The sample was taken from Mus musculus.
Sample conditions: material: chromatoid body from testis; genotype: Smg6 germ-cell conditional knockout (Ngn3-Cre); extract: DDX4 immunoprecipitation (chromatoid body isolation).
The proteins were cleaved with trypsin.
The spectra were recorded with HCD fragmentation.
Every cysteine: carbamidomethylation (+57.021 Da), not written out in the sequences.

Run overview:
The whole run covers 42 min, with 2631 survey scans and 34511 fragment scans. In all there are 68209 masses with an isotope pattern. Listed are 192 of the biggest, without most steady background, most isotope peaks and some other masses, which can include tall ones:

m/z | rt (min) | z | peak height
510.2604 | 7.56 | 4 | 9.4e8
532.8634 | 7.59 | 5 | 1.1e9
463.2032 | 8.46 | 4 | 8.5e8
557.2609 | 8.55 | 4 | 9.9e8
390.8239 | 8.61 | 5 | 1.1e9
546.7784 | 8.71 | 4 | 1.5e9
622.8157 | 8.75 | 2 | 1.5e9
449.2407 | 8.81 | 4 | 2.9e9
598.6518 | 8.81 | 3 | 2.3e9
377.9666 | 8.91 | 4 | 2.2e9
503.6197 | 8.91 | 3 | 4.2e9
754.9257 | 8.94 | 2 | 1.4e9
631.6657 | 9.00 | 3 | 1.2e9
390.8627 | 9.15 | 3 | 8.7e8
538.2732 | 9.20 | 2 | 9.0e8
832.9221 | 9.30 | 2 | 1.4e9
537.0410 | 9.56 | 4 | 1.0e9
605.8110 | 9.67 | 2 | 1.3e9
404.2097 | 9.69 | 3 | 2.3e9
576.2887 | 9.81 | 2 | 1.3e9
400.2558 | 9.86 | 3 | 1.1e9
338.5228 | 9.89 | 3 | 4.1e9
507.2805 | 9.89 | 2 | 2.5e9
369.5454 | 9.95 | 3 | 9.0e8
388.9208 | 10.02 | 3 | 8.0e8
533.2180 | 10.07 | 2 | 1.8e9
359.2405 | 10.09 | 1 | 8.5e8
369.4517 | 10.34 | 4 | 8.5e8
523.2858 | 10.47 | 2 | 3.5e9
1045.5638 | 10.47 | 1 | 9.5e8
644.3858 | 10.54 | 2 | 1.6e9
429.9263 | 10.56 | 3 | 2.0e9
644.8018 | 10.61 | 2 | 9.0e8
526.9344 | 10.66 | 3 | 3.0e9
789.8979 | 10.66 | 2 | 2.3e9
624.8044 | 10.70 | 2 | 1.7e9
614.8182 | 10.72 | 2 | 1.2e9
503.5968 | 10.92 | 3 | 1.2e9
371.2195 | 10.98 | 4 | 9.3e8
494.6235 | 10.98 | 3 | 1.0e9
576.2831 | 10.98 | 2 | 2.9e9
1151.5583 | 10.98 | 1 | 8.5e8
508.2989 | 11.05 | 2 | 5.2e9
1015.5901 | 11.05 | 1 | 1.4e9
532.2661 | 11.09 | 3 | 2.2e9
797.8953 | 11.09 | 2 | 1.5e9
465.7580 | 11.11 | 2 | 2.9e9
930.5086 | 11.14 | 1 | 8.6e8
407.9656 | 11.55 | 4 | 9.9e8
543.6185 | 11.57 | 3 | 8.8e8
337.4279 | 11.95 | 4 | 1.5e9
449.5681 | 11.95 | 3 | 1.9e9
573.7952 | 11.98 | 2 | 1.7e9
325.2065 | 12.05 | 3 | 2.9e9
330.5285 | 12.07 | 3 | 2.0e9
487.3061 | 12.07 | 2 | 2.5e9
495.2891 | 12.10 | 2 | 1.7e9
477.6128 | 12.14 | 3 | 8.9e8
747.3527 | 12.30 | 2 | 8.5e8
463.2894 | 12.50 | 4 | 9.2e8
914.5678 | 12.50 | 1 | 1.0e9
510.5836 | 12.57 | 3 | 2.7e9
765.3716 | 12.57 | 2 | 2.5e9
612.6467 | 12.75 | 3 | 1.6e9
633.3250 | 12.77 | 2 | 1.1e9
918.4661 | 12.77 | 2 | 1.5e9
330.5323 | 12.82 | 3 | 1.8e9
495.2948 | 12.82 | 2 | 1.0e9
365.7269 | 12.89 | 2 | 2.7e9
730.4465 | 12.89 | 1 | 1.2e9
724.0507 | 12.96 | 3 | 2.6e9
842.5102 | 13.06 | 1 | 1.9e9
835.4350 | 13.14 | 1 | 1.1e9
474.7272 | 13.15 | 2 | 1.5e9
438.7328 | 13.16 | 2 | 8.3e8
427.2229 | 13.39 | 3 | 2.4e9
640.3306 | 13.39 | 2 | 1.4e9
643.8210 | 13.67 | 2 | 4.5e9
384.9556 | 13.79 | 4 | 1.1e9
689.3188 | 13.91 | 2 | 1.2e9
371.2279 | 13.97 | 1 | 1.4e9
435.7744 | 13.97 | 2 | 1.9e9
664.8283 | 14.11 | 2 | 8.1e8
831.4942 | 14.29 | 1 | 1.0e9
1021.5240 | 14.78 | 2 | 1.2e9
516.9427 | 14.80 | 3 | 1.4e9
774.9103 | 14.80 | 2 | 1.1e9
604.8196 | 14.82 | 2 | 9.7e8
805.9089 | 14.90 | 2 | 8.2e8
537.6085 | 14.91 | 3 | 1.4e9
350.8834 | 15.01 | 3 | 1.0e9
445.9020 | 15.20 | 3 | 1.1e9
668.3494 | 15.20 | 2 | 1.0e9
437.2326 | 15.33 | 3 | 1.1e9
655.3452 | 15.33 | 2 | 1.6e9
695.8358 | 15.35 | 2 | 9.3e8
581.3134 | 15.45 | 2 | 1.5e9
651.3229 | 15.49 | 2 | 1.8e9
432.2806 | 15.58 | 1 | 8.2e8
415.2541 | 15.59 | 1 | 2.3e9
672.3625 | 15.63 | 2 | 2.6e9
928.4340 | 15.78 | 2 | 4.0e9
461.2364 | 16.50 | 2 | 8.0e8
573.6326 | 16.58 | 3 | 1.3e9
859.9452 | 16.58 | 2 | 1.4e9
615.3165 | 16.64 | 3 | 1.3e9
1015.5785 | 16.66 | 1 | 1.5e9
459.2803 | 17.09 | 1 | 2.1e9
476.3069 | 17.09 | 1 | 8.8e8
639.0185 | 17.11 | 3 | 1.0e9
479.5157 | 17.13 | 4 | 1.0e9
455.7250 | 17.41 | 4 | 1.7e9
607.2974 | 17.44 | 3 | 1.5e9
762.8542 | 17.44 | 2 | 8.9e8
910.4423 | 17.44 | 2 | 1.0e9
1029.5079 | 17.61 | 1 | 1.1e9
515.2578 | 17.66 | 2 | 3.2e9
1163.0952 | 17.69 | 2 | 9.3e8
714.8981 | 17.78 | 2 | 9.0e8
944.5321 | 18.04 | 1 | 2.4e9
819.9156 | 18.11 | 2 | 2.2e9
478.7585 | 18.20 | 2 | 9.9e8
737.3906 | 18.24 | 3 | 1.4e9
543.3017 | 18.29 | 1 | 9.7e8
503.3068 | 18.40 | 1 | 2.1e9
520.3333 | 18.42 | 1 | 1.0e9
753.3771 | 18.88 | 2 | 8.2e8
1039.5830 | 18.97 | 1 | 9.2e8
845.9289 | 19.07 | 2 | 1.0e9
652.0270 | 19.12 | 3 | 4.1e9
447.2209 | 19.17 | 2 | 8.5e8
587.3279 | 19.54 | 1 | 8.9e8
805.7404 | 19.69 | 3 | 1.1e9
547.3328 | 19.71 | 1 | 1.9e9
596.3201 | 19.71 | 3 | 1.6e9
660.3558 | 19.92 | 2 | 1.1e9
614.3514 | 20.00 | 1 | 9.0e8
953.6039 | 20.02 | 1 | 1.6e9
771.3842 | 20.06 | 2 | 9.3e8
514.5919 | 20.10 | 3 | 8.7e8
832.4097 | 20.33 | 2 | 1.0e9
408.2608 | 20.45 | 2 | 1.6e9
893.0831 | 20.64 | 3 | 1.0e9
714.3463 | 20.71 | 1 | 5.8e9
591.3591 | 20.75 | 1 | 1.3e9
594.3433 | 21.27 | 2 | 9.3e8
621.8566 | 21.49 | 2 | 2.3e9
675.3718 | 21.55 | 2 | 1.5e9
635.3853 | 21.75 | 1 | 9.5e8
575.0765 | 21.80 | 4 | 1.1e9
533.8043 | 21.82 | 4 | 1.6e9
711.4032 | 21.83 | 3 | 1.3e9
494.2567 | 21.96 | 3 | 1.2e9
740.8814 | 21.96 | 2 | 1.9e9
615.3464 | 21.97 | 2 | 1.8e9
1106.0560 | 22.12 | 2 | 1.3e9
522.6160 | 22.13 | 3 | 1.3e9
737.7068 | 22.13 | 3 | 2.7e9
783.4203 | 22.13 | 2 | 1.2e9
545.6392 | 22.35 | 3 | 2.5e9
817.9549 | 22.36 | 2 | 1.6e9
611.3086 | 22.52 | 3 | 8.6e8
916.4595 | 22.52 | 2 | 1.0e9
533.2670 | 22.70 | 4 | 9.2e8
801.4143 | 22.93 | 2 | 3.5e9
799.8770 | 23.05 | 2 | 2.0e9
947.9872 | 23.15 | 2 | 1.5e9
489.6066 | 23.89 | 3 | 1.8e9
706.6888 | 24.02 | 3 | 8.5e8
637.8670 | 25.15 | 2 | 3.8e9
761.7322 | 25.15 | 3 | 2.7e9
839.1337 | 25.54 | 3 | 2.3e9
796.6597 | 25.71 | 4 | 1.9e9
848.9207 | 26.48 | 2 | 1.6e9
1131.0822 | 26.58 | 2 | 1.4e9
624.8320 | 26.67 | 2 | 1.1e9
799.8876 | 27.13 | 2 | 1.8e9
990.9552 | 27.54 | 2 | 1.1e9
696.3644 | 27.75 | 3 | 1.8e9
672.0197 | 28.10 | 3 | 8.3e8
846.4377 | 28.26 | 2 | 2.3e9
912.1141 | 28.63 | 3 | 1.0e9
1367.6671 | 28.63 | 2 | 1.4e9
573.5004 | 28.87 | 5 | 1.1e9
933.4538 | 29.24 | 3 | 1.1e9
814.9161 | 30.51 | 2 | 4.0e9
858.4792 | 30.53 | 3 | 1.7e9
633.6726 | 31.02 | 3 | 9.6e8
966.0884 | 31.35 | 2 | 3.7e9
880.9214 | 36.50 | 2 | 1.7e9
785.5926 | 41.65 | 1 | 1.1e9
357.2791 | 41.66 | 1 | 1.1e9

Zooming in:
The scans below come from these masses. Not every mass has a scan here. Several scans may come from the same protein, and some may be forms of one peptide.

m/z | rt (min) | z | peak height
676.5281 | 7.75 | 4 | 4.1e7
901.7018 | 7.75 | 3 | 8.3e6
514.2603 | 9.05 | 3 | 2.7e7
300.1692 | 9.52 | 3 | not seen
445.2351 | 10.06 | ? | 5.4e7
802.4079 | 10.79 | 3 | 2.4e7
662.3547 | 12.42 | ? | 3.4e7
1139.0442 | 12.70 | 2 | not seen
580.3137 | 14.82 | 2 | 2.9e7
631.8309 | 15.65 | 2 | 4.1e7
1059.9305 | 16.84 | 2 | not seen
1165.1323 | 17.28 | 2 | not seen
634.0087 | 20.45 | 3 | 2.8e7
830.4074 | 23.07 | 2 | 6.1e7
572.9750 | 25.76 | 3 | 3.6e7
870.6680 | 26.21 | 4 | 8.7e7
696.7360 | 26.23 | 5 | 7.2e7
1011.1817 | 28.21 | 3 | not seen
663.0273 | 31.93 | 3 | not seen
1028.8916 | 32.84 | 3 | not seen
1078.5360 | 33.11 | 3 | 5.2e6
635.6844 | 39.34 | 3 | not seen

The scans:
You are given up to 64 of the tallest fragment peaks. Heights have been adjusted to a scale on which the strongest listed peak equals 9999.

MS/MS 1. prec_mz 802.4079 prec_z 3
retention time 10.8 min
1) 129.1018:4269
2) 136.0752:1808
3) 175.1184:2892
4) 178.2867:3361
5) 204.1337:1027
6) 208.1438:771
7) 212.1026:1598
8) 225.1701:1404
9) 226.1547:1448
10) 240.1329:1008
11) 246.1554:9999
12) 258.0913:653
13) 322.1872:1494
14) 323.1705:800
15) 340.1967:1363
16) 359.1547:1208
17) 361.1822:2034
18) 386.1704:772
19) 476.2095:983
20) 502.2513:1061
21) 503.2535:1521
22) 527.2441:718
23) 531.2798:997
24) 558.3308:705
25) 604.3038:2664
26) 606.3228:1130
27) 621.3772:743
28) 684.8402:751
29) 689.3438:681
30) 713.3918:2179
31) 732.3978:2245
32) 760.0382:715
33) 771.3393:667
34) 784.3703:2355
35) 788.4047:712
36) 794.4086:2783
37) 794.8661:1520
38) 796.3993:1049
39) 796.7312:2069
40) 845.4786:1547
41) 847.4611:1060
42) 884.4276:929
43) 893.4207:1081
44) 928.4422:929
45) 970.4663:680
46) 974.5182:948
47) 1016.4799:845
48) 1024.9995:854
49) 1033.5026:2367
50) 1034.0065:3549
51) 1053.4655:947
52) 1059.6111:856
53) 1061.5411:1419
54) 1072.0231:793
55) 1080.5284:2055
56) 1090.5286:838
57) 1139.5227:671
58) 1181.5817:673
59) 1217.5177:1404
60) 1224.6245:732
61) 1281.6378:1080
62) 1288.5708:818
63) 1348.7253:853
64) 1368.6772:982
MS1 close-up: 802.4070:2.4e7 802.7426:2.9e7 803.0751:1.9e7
Proposed peptide: KPNPLANSNTSGYSELKKDDAR (0.99)
From: E3 ubiquitin-protein ligase TRIP12 (Trip12, G5E870)
Explained peaks: 175.1184 (y1); 246.1554 (y2); 361.1822 (y3); 476.2095 (y4); 604.3038 (y5); 732.3978 (y6); 845.4786 (y7); 974.5182 (y8); 531.2798 (y9++); 1224.6245 (y10); 1281.6378 (y11); 1368.6772 (y12); 684.8402 (y12++); 928.4422 (y17++); 1033.5026 (y19++); 689.3438 (y19+++); 1090.5286 (y20++); 226.1547 (b2); 340.1967 (b3); 621.3772 (b6); 1181.5817 (b12); 1080.5284 (b20++); 1024.9995 (y19-NH3++); 208.1438 (b2-H2O); 322.1872 (b3-H2O); 323.1705 (b3-NH3); 1072.0231 (b20-NH3++); 796.3993 (parent-H2O+++); 796.7312 (parent-NH3+++); 212.1026 (int. PN); 359.1547 (int. KDD); 136.0752 (imm(Y)); 1034.0065 (y19++ M+1)

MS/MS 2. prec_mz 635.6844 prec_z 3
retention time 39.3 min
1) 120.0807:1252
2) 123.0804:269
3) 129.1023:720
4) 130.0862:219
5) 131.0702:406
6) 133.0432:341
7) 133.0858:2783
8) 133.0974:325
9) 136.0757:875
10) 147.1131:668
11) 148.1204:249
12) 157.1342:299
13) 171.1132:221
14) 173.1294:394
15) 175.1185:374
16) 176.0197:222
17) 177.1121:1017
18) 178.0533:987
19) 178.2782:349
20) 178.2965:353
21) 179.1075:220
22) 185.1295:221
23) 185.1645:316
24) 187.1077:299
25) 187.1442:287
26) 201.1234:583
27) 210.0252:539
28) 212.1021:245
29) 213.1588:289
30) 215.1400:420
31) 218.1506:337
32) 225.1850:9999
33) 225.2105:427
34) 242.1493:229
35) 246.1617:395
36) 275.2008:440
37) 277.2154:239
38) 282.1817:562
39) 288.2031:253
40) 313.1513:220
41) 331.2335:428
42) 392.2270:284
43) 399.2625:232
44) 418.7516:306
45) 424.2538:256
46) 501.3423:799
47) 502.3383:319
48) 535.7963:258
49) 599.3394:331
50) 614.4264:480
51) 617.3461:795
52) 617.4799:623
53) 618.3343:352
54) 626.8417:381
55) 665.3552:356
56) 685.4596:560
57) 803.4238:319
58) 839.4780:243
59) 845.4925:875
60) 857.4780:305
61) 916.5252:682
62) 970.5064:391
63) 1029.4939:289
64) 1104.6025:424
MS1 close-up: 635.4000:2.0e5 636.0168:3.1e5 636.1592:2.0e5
Proposed peptide: VSIVGTGSVGMACAIGIIAK picked at isotope +1 (0.99)
From: L-lactate dehydrogenase (Ldhal6b, Q8BVP2)
Explained peaks: 147.1131 (y1); 218.1506 (y2); 331.2335 (y3); 501.3423 (y5); 614.4264 (y6); 685.4596 (y7); 845.4925 (y8); 916.5252 (y9); 1104.6025 (y11); 187.1077 (b2); 399.2625 (b4); 857.4780 (b10); 129.1023 (y1-H2O); 130.0862 (y1-NH3); 201.1234 (y2-NH3); 665.3552 (y14-H2O++); 282.1817 (b3-H2O); 839.4780 (b10-H2O); 970.5064 (b11-H2O); 242.1493 (int. AIG); 133.0432 (imm(C(cam)))

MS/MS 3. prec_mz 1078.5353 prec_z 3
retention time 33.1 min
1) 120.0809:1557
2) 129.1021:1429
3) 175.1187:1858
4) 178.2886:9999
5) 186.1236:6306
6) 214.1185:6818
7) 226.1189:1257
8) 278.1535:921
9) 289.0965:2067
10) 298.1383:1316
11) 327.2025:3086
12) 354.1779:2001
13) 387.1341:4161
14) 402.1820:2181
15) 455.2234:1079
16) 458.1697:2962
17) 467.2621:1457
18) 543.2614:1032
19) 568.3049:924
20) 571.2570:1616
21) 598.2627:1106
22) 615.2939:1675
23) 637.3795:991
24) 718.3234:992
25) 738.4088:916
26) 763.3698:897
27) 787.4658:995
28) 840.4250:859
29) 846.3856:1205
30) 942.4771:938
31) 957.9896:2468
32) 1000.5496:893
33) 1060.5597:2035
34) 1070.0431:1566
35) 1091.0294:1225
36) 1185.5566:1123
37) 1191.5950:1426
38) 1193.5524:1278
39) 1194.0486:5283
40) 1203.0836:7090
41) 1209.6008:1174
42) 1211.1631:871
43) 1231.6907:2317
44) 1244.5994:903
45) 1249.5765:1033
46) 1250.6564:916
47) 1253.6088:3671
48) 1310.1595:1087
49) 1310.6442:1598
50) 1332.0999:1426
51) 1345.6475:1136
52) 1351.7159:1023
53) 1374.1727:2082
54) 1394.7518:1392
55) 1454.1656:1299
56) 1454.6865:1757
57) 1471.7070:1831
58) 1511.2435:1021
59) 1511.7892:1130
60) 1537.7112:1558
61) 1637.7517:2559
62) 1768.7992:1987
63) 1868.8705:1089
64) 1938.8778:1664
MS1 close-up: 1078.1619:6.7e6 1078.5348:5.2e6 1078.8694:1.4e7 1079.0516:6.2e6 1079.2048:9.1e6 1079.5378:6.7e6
Proposed peptide: NVLCGAITPQQIAVMTSEEMASDELKEIR (0.99)
From: Transcription elongation factor A protein 2 (Tcea2, Q9QVN7)
Explained peaks: 175.1187 (y1); 787.4658 (y6); 1060.5597 (y9); 1191.5950 (y10); 1637.7517 (y14); 1768.7992 (y15); 1938.8778 (y17); 1203.0836 (y21++); 1253.6088 (y22++); 1310.1595 (y23++); 1345.6475 (y24++); 1374.1727 (y25++); 214.1185 (b2); 327.2025 (b3); 615.2939 (b6); 1244.5994 (y22-H2O++); 598.2627 (b6-NH3); 186.1236 (a2); 289.0965 (int. CGA); 354.1779 (int. PQQ); 402.1820 (int. LCGA); 455.2234 (int. TPQQ); 467.2621 (int. PQQI)

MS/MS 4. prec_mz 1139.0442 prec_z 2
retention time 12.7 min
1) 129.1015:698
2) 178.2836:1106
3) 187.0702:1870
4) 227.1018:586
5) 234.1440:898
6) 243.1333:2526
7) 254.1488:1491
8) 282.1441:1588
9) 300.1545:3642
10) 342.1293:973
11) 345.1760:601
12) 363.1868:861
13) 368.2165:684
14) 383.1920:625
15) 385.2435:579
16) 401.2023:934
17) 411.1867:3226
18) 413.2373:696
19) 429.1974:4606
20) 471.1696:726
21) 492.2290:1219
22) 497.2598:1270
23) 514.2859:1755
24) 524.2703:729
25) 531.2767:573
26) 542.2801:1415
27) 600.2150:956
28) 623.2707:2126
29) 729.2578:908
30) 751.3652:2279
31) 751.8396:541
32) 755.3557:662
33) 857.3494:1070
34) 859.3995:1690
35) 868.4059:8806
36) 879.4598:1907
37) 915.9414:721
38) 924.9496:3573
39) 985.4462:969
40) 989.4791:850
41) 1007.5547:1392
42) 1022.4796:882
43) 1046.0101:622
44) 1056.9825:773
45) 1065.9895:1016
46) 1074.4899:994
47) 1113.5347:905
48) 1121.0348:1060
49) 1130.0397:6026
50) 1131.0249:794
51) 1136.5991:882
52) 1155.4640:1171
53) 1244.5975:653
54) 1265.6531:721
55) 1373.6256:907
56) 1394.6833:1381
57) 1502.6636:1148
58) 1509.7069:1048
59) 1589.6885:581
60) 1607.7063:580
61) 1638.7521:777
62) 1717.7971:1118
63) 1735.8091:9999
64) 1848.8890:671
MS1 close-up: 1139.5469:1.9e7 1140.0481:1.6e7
Proposed peptide: no confident match

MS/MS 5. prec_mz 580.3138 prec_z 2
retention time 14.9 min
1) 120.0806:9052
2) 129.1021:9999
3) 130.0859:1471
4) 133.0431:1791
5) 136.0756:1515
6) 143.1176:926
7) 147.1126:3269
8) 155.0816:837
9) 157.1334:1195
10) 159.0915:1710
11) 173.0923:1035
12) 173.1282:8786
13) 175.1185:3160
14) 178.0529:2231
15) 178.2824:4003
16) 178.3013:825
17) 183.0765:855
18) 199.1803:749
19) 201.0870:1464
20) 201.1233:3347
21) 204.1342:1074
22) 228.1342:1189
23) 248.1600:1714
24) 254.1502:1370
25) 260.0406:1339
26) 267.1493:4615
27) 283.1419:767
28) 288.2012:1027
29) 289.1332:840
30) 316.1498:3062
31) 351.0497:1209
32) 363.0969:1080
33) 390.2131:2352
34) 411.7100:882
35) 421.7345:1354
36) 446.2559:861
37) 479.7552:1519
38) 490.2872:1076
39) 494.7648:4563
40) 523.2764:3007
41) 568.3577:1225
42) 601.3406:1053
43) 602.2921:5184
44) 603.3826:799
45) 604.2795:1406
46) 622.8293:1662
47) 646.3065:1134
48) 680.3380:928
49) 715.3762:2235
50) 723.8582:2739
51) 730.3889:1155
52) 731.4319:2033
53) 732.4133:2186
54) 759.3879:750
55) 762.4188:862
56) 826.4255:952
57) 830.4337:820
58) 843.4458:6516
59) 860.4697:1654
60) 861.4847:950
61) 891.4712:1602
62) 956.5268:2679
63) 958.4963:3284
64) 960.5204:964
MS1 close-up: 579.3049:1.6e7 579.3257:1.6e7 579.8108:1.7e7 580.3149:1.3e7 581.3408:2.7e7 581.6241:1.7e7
Proposed peptide: EAVQELEITK (0.98)
From: FYVE and coiled-coil domain-containing protein 1 (Fyco1, Q8VDC1)
Explained peaks: 147.1126 (y1); 248.1600 (y2); 490.2872 (y4); 732.4133 (y6); 860.4697 (y7); 201.0870 (b2); 129.1021 (y1-H2O); 130.0859 (y1-NH3); 843.4458 (y7-NH3); 421.7345 (y7-H2O++); 183.0765 (b2-H2O); 173.0923 (a2)

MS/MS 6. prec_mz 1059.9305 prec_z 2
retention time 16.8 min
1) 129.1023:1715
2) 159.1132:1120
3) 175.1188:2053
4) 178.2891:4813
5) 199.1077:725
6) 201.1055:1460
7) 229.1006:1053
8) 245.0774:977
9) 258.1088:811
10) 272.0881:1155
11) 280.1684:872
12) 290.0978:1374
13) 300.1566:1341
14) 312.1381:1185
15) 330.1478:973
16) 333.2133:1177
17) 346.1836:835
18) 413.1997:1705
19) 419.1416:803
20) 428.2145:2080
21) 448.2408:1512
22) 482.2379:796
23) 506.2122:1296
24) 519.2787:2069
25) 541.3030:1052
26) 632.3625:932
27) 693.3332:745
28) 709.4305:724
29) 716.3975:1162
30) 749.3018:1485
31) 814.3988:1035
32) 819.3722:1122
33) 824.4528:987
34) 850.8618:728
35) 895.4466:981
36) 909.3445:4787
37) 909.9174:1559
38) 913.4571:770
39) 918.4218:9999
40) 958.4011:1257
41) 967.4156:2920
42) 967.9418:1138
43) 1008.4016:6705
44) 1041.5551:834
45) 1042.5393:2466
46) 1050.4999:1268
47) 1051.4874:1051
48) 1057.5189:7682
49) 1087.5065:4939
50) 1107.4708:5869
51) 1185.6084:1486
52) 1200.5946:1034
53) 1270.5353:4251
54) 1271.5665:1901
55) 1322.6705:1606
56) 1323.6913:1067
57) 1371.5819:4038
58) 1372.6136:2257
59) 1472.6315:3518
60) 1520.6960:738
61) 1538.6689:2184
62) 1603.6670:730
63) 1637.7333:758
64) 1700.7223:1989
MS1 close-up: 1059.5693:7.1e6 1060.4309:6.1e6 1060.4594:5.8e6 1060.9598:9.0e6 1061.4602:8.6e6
Proposed peptide: SSDEPMTTYVVCNECGNR (0.99)
From: Transcription elongation factor A protein 2 (Tcea2, Q9QVN7)
Explained peaks: 175.1188 (y1); 346.1836 (y3); 506.2122 (y4); 749.3018 (y6); 1008.4016 (y8); 1107.4708 (y9); 1270.5353 (y10); 1371.5819 (y11); 1472.6315 (y12); 1603.6670 (y13); 1700.7223 (y14); 850.8618 (y14++); 290.0978 (b3); 419.1416 (b4); 272.0881 (b3-H2O); 312.1381 (int. PMT-H2O); 330.1478 (int. PMT); 693.3332 (int. PMTTYV)
Probable second peptide in the scan: ALDMSYDHKPEDEVELAR (2+, m/z 1059.50): 300.1566 (b3); 716.3975 (y6); 1057.5189 (y9); 1185.6084 (y10); 1322.6705 (y11)

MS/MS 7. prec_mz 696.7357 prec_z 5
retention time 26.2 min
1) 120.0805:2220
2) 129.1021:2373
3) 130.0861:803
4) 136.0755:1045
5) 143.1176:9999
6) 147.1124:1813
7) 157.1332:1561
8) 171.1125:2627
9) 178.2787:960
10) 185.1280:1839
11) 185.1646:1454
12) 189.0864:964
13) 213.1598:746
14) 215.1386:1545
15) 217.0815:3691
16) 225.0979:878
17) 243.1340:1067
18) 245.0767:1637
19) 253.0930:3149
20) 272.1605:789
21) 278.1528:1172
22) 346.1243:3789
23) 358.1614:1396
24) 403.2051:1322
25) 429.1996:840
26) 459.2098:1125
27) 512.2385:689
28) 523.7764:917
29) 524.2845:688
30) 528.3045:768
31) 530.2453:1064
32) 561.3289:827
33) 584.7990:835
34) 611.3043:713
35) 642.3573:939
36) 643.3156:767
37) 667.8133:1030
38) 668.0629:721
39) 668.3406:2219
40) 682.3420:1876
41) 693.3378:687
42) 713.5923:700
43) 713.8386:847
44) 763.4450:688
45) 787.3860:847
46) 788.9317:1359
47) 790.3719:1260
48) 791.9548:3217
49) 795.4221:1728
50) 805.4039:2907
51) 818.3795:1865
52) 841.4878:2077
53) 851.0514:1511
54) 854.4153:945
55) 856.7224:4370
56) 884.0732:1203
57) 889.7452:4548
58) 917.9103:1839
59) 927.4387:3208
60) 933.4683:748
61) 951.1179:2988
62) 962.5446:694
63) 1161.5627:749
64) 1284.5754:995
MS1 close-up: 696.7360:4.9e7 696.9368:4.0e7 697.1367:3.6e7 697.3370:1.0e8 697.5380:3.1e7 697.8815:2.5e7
Proposed peptide: GLTDELALVDNNEEKMKGETMDLQHGSVFMK (0.99)
From: L-lactate dehydrogenase (Ldhal6b, Q8BVP2)
Explained peaks: 147.1124 (y1); 278.1528 (y2); 524.2845 (y4); 668.3406 (y6); 805.4039 (y7); 403.2051 (y7++); 933.4683 (y8); 523.7764 (y9++); 1161.5627 (y10); 790.3719 (y14++); 854.4153 (y15++); 818.3795 (y21+++); 1284.5754 (y22++); 856.7224 (y22+++); 889.7452 (y23+++); 927.4387 (y24+++); 951.1179 (y25+++); 171.1125 (b2); 272.1605 (b3); 129.1021 (y1-H2O); 130.0861 (y1-NH3); 787.3860 (y7-H2O); 611.3043 (b6-H2O); 682.3420 (b7-H2O); 795.4221 (b8-H2O); 143.1176 (a2); 157.1332 (int. LA-CO); 185.1280 (int. LA); 185.1646 (int. LV-CO); 189.0864 (int. TD-CO); 213.1598 (int. LV); 215.1386 (int. LT); 217.0815 (int. TD); 243.1340 (int. EL); 245.0767 (int. DE); 346.1243 (int. TDE); 358.1614 (int. DEL); 429.1996 (int. DELA); 459.2098 (int. LTDE); 120.0805 (imm(F))

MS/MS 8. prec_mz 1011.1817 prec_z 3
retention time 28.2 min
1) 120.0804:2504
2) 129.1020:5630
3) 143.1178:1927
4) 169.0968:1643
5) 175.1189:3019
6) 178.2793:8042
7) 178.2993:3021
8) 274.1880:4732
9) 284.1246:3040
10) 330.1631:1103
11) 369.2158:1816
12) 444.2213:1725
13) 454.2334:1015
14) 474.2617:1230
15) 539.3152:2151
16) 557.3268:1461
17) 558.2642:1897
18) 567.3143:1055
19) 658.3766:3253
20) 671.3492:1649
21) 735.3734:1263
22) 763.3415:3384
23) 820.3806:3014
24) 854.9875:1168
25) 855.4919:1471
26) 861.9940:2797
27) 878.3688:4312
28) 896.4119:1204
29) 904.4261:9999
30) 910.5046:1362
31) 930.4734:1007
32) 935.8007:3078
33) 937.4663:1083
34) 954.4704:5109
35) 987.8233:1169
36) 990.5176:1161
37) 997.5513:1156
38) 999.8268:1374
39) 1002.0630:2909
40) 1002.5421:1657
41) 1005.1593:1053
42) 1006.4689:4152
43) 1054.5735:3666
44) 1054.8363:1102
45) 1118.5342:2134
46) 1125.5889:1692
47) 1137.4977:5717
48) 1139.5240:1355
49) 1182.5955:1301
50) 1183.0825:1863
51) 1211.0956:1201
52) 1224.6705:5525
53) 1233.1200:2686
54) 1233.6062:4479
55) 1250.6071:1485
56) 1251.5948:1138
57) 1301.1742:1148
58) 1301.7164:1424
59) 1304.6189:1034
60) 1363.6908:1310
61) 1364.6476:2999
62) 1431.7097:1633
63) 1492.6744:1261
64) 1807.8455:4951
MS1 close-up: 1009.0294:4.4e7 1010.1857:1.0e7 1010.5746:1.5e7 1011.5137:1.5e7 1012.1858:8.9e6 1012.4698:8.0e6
Proposed peptide: AVGPEITKTDLVPAFQNLMKDCEAEVR (0.99)
From: Serine/threonine-protein phosphatase 2A 65 kDa regulatory subunit A alpha isoform (Ppp2r1a, Q76MZ3)
Explained peaks: 175.1189 (y1); 274.1880 (y2); 474.2617 (y4); 763.3415 (y6); 878.3688 (y7); 1006.4689 (y8); 1137.4977 (y9); 1250.6071 (y10); 1364.6476 (y11); 1492.6744 (y12); 820.3806 (y13++); 1807.8455 (y15); 904.4261 (y15++); 1118.5342 (y19++); 1182.5955 (y20++); 1233.1200 (y21++); 454.2334 (b5); 567.3143 (b6); 1224.6705 (b12); 143.1178 (a2); 539.3152 (a6); 1005.1593 (parent-H2O+++); 169.0968 (int. PA); 284.1246 (int. GPE); 444.2213 (int. PAFQ); 558.2642 (int. PAFQN); 671.3492 (int. PAFQNL); 120.0804 (imm(F))

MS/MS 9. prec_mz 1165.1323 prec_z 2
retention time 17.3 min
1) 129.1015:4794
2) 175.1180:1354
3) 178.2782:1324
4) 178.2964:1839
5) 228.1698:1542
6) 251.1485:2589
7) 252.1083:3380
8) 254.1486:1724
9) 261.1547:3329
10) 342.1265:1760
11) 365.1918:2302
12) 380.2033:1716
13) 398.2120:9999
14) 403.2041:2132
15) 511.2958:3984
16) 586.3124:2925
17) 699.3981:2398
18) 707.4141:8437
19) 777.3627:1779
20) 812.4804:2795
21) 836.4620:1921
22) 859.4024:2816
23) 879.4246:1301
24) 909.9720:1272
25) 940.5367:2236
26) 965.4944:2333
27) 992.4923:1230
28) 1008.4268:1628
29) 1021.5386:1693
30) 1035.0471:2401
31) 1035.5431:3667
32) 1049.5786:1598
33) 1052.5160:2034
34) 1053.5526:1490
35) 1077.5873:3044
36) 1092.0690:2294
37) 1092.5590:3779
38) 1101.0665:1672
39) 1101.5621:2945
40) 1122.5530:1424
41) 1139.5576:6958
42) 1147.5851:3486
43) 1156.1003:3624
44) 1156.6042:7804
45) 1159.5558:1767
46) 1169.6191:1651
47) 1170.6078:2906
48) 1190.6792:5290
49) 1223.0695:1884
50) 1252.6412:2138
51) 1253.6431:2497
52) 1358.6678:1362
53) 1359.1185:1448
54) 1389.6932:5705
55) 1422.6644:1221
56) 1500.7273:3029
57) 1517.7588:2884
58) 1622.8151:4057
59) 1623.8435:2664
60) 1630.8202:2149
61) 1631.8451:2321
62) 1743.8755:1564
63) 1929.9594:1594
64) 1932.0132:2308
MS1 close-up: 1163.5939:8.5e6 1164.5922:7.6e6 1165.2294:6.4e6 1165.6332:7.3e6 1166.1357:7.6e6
Proposed peptide: ATVKGELIQHISSEEPVLHNK (0.99)
From: L-lactate dehydrogenase (Ldhal6b, Q8BVP2)
Explained peaks: 261.1547 (y2); 398.2120 (y3); 511.2958 (y4); 707.4141 (y6); 836.4620 (y7); 965.4944 (y8); 1052.5160 (y9); 1139.5576 (y10); 1252.6412 (y11); 1389.6932 (y12); 1517.7588 (y13); 1630.8202 (y14); 586.3124 (b6); 699.3981 (b7); 812.4804 (b8); 940.5367 (b9); 1077.5873 (b10); 1190.6792 (b11); 1622.8151 (b15); 909.9720 (b17++); 1932.0132 (b18); 1035.0471 (b19++); 1092.0690 (b20++); 129.1015 (y1-H2O); 380.2033 (y3-H2O); 1500.7273 (y13-NH3); 254.1486 (b3-H2O); 1156.1003 (parent-H2O++); 1156.6042 (parent-NH3++); 228.1698 (int. VK); 251.1485 (int. HI); 252.1083 (int. HN); 365.1918 (int. LHN); 1035.5431 (b19++ M+1); 1253.6431 (y11 M+1)

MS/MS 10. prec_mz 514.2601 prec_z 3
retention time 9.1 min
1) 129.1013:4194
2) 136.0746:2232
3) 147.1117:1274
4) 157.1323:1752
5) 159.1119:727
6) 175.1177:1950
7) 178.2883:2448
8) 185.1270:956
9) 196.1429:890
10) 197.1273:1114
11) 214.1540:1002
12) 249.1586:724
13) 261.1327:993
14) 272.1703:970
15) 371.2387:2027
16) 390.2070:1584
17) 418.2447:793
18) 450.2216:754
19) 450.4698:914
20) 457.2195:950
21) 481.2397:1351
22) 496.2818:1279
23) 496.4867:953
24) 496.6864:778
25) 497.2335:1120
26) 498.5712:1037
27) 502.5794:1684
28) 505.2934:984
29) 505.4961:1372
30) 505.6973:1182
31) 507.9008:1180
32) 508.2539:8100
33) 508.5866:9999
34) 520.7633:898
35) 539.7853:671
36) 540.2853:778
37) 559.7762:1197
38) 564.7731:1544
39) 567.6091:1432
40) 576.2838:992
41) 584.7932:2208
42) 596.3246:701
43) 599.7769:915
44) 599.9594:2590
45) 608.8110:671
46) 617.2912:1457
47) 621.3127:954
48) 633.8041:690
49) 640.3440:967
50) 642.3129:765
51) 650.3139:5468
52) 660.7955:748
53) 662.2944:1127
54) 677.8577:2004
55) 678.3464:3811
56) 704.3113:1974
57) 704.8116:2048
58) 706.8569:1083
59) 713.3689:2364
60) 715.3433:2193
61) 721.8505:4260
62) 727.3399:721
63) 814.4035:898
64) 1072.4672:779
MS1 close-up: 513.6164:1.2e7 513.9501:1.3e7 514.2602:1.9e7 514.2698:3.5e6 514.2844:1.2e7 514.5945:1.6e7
Proposed peptide: QLMQERDHLSQR (0.99)
From: FYVE and coiled-coil domain-containing protein 1 (Fyco1, Q8VDC1)
Explained peaks: 175.1177 (y1); 390.2070 (y3); 640.3440 (y5); 520.7633 (y8++); 584.7932 (y9++); 650.3139 (y10++); 706.8569 (y11++); 576.2838 (b9++); 214.1540 (a2); 508.2539 (parent-H2O+++); 508.5866 (parent-NH3+++)

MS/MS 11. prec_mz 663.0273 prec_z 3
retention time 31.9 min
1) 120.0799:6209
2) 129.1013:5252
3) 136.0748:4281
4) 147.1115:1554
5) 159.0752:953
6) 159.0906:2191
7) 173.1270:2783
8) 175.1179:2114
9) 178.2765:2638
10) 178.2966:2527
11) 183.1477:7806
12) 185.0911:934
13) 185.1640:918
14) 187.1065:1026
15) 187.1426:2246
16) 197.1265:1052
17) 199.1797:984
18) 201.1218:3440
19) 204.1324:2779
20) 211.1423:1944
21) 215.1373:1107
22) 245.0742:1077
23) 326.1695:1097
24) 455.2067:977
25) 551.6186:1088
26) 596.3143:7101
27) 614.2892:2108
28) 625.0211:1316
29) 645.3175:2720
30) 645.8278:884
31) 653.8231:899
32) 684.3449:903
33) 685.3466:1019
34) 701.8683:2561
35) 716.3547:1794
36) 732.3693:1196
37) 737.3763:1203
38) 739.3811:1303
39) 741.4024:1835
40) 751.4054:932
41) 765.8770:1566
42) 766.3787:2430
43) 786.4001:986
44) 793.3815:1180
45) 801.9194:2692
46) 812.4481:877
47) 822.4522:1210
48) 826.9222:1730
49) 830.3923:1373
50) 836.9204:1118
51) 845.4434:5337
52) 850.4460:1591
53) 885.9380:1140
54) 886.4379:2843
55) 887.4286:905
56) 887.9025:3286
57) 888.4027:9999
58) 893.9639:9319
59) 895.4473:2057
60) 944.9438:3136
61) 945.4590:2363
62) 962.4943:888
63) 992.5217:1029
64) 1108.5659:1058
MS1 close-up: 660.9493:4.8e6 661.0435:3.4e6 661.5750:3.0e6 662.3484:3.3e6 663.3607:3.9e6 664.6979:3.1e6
Proposed peptide: VTPSTVLLQVLEDTCRR (0.90)
From: Tether containing UBX domain for GLUT4 (Aspscr1, Q8VBT9)
Explained peaks: 175.1179 (y1); 645.3175 (y10++); 701.8683 (y11++); 751.4054 (y12++); 801.9194 (y13++); 845.4434 (y14++); 893.9639 (y15++); 596.3143 (y15+++); 201.1218 (b2); 836.9204 (y14-NH3++); 173.1270 (a2)

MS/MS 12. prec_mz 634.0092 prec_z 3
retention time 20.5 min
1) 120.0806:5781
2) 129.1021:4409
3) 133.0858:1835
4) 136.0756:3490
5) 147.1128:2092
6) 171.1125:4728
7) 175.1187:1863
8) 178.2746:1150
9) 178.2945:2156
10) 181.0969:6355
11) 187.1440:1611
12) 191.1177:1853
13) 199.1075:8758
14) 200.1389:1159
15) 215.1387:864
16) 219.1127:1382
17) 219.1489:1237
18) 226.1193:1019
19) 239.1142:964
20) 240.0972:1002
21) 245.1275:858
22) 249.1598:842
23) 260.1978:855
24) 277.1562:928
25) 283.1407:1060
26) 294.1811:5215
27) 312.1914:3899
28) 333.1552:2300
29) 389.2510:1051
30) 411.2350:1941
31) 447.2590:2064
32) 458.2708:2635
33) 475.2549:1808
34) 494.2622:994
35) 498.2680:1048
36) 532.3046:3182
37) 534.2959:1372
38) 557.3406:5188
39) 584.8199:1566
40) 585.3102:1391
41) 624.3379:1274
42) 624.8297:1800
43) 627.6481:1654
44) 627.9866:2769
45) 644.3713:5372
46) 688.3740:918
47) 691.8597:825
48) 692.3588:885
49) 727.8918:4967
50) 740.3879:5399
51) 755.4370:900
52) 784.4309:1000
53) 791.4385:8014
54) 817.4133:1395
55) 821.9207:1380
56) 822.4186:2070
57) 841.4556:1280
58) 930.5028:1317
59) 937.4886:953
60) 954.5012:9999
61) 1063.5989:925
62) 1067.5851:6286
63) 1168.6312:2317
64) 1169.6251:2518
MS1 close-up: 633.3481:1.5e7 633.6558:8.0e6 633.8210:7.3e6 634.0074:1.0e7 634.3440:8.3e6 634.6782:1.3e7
Proposed peptide: FANLPNNAKLEMVPVSR (0.99)
From: Tether containing UBX domain for GLUT4 (Aspscr1, Q8VBT9)
Explained peaks: 175.1187 (y1); 458.2708 (y4); 557.3406 (y5); 688.3740 (y6); 930.5028 (y8); 727.8918 (y13++); 784.4309 (y14++); 841.4556 (y15++); 219.1127 (b2); 333.1552 (b3); 245.1275 (y2-NH3); 191.1177 (a2); 120.0806 (imm(F))

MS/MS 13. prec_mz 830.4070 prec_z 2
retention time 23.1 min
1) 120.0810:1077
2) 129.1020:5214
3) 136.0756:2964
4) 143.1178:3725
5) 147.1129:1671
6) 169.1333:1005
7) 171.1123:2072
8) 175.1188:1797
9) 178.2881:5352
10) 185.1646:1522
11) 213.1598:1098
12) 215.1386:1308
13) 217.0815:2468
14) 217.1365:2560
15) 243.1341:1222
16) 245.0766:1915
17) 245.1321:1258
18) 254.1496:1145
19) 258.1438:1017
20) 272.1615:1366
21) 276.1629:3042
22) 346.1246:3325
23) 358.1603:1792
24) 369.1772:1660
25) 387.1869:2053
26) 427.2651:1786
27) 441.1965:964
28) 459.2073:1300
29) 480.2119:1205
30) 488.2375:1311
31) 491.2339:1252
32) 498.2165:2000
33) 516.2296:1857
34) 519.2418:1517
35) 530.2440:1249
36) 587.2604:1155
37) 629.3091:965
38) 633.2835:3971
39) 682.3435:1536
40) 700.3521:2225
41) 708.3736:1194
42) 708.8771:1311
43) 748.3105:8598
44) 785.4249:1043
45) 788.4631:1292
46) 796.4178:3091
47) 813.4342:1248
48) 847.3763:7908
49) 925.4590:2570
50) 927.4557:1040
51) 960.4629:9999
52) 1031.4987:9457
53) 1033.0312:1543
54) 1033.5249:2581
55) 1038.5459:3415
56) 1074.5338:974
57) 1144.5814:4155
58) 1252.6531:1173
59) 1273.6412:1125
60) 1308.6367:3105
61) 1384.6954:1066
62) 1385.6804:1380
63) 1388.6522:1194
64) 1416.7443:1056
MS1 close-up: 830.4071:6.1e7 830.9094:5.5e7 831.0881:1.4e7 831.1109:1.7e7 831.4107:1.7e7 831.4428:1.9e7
Compared with scan 7, the neutral mass is about 1819.84 Da lighter. Shared peaks include that scan's b2, b3 and y1.
Proposed peptide: GLTDELALVDNNEEK (0.99)
From: L-lactate dehydrogenase (Ldhal6b, Q8BVP2)
Explained peaks: 147.1129 (y1); 519.2418 (y4); 633.2835 (y5); 748.3105 (y6); 847.3763 (y7); 960.4629 (y8); 1031.4987 (y9); 1144.5814 (y10); 1388.6522 (y12); 171.1123 (b2); 272.1615 (b3); 387.1869 (b4); 516.2296 (b5); 629.3091 (b6); 700.3521 (b7); 813.4342 (b8); 129.1020 (y1-H2O); 258.1438 (y2-H2O); 254.1496 (b3-H2O); 369.1772 (b4-H2O); 498.2165 (b5-H2O); 682.3435 (b7-H2O); 143.1178 (a2); 488.2375 (a5); 185.1646 (int. LV-CO); 213.1598 (int. LV); 215.1386 (int. LT); 217.0815 (int. TD); 243.1341 (int. EL); 245.0766 (int. DE); 346.1246 (int. TDE); 358.1603 (int. DEL); 459.2073 (int. LTDE)

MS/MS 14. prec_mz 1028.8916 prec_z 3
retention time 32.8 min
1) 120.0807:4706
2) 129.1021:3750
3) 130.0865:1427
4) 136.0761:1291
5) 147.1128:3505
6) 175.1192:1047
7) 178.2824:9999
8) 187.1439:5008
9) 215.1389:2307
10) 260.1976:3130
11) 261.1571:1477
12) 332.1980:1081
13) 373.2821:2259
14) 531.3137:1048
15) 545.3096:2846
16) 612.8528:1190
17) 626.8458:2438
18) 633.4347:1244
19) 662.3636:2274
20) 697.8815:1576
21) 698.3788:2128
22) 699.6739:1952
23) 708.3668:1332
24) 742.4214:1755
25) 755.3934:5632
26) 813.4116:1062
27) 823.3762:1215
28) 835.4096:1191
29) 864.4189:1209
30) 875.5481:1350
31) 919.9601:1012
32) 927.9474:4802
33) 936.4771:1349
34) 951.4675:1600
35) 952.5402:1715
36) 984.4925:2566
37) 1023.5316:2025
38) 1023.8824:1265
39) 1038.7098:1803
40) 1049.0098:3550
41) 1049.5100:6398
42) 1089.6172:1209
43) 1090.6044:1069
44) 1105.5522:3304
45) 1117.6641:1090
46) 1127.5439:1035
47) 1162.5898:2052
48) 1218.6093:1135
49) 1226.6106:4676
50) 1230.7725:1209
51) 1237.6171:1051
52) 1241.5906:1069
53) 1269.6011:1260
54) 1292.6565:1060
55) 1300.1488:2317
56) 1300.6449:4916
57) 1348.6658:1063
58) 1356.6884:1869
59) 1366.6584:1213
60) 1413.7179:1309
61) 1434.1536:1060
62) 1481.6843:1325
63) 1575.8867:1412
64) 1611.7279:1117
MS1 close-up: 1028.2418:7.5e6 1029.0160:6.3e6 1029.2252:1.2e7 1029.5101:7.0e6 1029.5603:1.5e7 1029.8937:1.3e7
Proposed peptide: TLEGGRKPLHYAADCGQLEILEFLLLK (0.99)
From: Myotrophin (Mtpn, P62774)
Explained peaks: 147.1128 (y1); 260.1976 (y2); 373.2821 (y3); 187.1439 (y3++); 633.4347 (y5); 875.5481 (y7); 1230.7725 (y10); 1575.8867 (y13); 215.1389 (b2); 742.4214 (b7); 1089.6172 (b10); 545.3096 (b10++); 626.8458 (b11++); 662.3636 (b12++); 697.8815 (b13++); 755.3934 (b14++); 835.4096 (b15++); 927.9474 (b17++); 984.4925 (b18++); 1049.0098 (b19++); 1105.5522 (b20++); 1226.6106 (b22++); 1300.1488 (b23++); 1356.6884 (b24++); 129.1021 (y1-H2O); 130.0865 (y1-NH3); 261.1571 (int. FL); 120.0807 (imm(F)); 136.0761 (imm(Y)); 698.3788 (b13++ M+1); 1049.5100 (b19++ M+1); 1300.6449 (b23++ M+1)

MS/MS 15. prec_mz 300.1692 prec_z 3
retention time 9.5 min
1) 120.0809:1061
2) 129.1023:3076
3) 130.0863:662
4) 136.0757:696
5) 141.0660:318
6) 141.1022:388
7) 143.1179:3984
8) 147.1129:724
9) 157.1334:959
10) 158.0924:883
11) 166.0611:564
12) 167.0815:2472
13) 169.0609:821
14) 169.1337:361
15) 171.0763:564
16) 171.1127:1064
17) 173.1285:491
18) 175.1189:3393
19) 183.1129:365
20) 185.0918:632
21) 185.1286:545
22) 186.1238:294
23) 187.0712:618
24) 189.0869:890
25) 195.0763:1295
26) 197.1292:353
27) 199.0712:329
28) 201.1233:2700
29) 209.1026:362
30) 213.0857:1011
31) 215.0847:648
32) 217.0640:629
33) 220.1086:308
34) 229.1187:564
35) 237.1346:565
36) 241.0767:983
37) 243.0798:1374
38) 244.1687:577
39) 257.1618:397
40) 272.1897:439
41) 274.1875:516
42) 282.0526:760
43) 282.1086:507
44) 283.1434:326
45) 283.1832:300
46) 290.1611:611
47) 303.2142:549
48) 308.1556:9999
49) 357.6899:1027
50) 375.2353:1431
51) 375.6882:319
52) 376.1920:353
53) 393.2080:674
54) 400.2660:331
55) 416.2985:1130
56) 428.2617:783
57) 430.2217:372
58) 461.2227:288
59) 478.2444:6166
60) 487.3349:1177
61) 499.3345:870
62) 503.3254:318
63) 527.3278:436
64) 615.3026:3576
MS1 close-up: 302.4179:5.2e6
Proposed peptide: unidentified

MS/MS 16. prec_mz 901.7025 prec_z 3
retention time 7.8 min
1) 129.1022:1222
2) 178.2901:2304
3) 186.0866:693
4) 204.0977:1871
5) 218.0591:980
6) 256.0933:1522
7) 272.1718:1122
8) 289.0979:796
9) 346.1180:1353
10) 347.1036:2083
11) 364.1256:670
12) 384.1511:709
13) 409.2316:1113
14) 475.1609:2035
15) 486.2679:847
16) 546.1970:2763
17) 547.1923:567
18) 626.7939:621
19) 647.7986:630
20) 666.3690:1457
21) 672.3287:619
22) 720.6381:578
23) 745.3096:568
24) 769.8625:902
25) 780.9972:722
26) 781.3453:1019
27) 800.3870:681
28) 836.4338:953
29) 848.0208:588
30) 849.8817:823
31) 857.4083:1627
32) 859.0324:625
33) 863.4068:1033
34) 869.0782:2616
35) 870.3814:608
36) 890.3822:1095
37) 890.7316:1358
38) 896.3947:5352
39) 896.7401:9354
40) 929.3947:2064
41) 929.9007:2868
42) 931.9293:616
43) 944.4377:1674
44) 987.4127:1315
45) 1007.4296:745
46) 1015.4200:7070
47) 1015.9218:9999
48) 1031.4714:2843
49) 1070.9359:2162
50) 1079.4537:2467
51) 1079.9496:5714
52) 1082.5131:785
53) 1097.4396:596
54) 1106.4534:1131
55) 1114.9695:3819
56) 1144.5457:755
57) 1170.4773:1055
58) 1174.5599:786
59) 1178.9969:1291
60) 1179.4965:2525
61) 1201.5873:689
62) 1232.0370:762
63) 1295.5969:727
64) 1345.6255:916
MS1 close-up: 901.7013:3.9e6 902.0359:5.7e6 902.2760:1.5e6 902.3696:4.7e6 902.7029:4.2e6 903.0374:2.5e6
Proposed peptide: [Acetyl]-SGCQAQGDCCSRPCGAQDKEHPR (0.90)
From: Methylthioribulose-1-phosphate dehydratase (Apip, Q9WVQ5)
Explained peaks: 272.1718 (y2); 409.2316 (y3); 666.3690 (y5); 647.7986 (y11++); 929.3947 (y15++); 1015.4200 (y17++); 1079.4537 (y18++); 1114.9695 (y19++); 1178.9969 (y20++); 347.1036 (b3); 475.1609 (b4); 546.1970 (b5); 1070.9359 (y18-NH3++); 1106.4534 (y19-NH3++); 1170.4773 (y20-NH3++); 289.0979 (int. CGA); 346.1180 (int. GCQ); 929.9007 (y15++ M+1); 1015.9218 (y17++ M+1); 1079.9496 (y18++ M+1); 1179.4965 (y20++ M+1)

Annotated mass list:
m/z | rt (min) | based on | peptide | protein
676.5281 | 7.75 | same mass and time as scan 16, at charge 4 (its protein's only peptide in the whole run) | [Acetyl]-SGCQAQGDCCSRPCGAQDKEHPR | Apip (rests on one peptide)
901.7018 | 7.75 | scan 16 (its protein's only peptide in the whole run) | [Acetyl]-SGCQAQGDCCSRPCGAQDKEHPR | Apip (rests on one peptide)
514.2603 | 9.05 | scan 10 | QLMQERDHLSQR | Fyco1
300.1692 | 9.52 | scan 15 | not assigned | -
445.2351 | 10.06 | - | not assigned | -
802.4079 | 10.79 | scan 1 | KPNPLANSNTSGYSELKKDDAR | Trip12
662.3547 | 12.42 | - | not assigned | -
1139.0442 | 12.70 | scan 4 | not assigned | -
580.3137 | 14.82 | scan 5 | EAVQELEITK | Fyco1
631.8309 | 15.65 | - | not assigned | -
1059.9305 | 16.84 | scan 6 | SSDEPMTTYVVCNECGNR | Tcea2
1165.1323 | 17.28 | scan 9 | ATVKGELIQHISSEEPVLHNK | Ldhal6b
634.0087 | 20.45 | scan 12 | FANLPNNAKLEMVPVSR | Aspscr1
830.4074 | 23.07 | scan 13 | GLTDELALVDNNEEK | Ldhal6b
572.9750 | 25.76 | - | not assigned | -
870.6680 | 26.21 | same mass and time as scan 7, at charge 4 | GLTDELALVDNNEEKMKGETMDLQHGSVFMK | Ldhal6b
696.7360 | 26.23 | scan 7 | GLTDELALVDNNEEKMKGETMDLQHGSVFMK | Ldhal6b
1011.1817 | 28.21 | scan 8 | AVGPEITKTDLVPAFQNLMKDCEAEVR | Ppp2r1a
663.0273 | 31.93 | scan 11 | VTPSTVLLQVLEDTCRR | Aspscr1
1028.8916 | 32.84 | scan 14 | TLEGGRKPLHYAADCGQLEILEFLLLK | Mtpn
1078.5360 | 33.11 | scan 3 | NVLCGAITPQQIAVMTSEEMASDELKEIR | Tcea2
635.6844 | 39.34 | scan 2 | VSIVGTGSVGMACAIGIIAK picked at isotope +1 | Ldhal6b

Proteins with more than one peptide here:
- Scans 2, 7, 9 and 13: 4 peptides of L-lactate dehydrogenase (Ldhal6b, Q8BVP2). These scans cover residues 52-123 of its 382 residues.
- Scans 3 and 6: 2 peptides of Transcription elongation factor A protein 2 (Tcea2, Q9QVN7). These scans cover residues 207-235 and 278-295 of its 299 residues.
- Scans 5 and 10: 2 peptides of FYVE and coiled-coil domain-containing protein 1 (Fyco1, Q8VDC1). These scans cover residues 529-540 and 1003-1012 of its 1437 residues.
- Scans 11 and 12: 2 peptides of Tether containing UBX domain for GLUT4 (Aspscr1, Q8VBT9). These scans cover residues 26-42 and 67-83 of its 550 residues.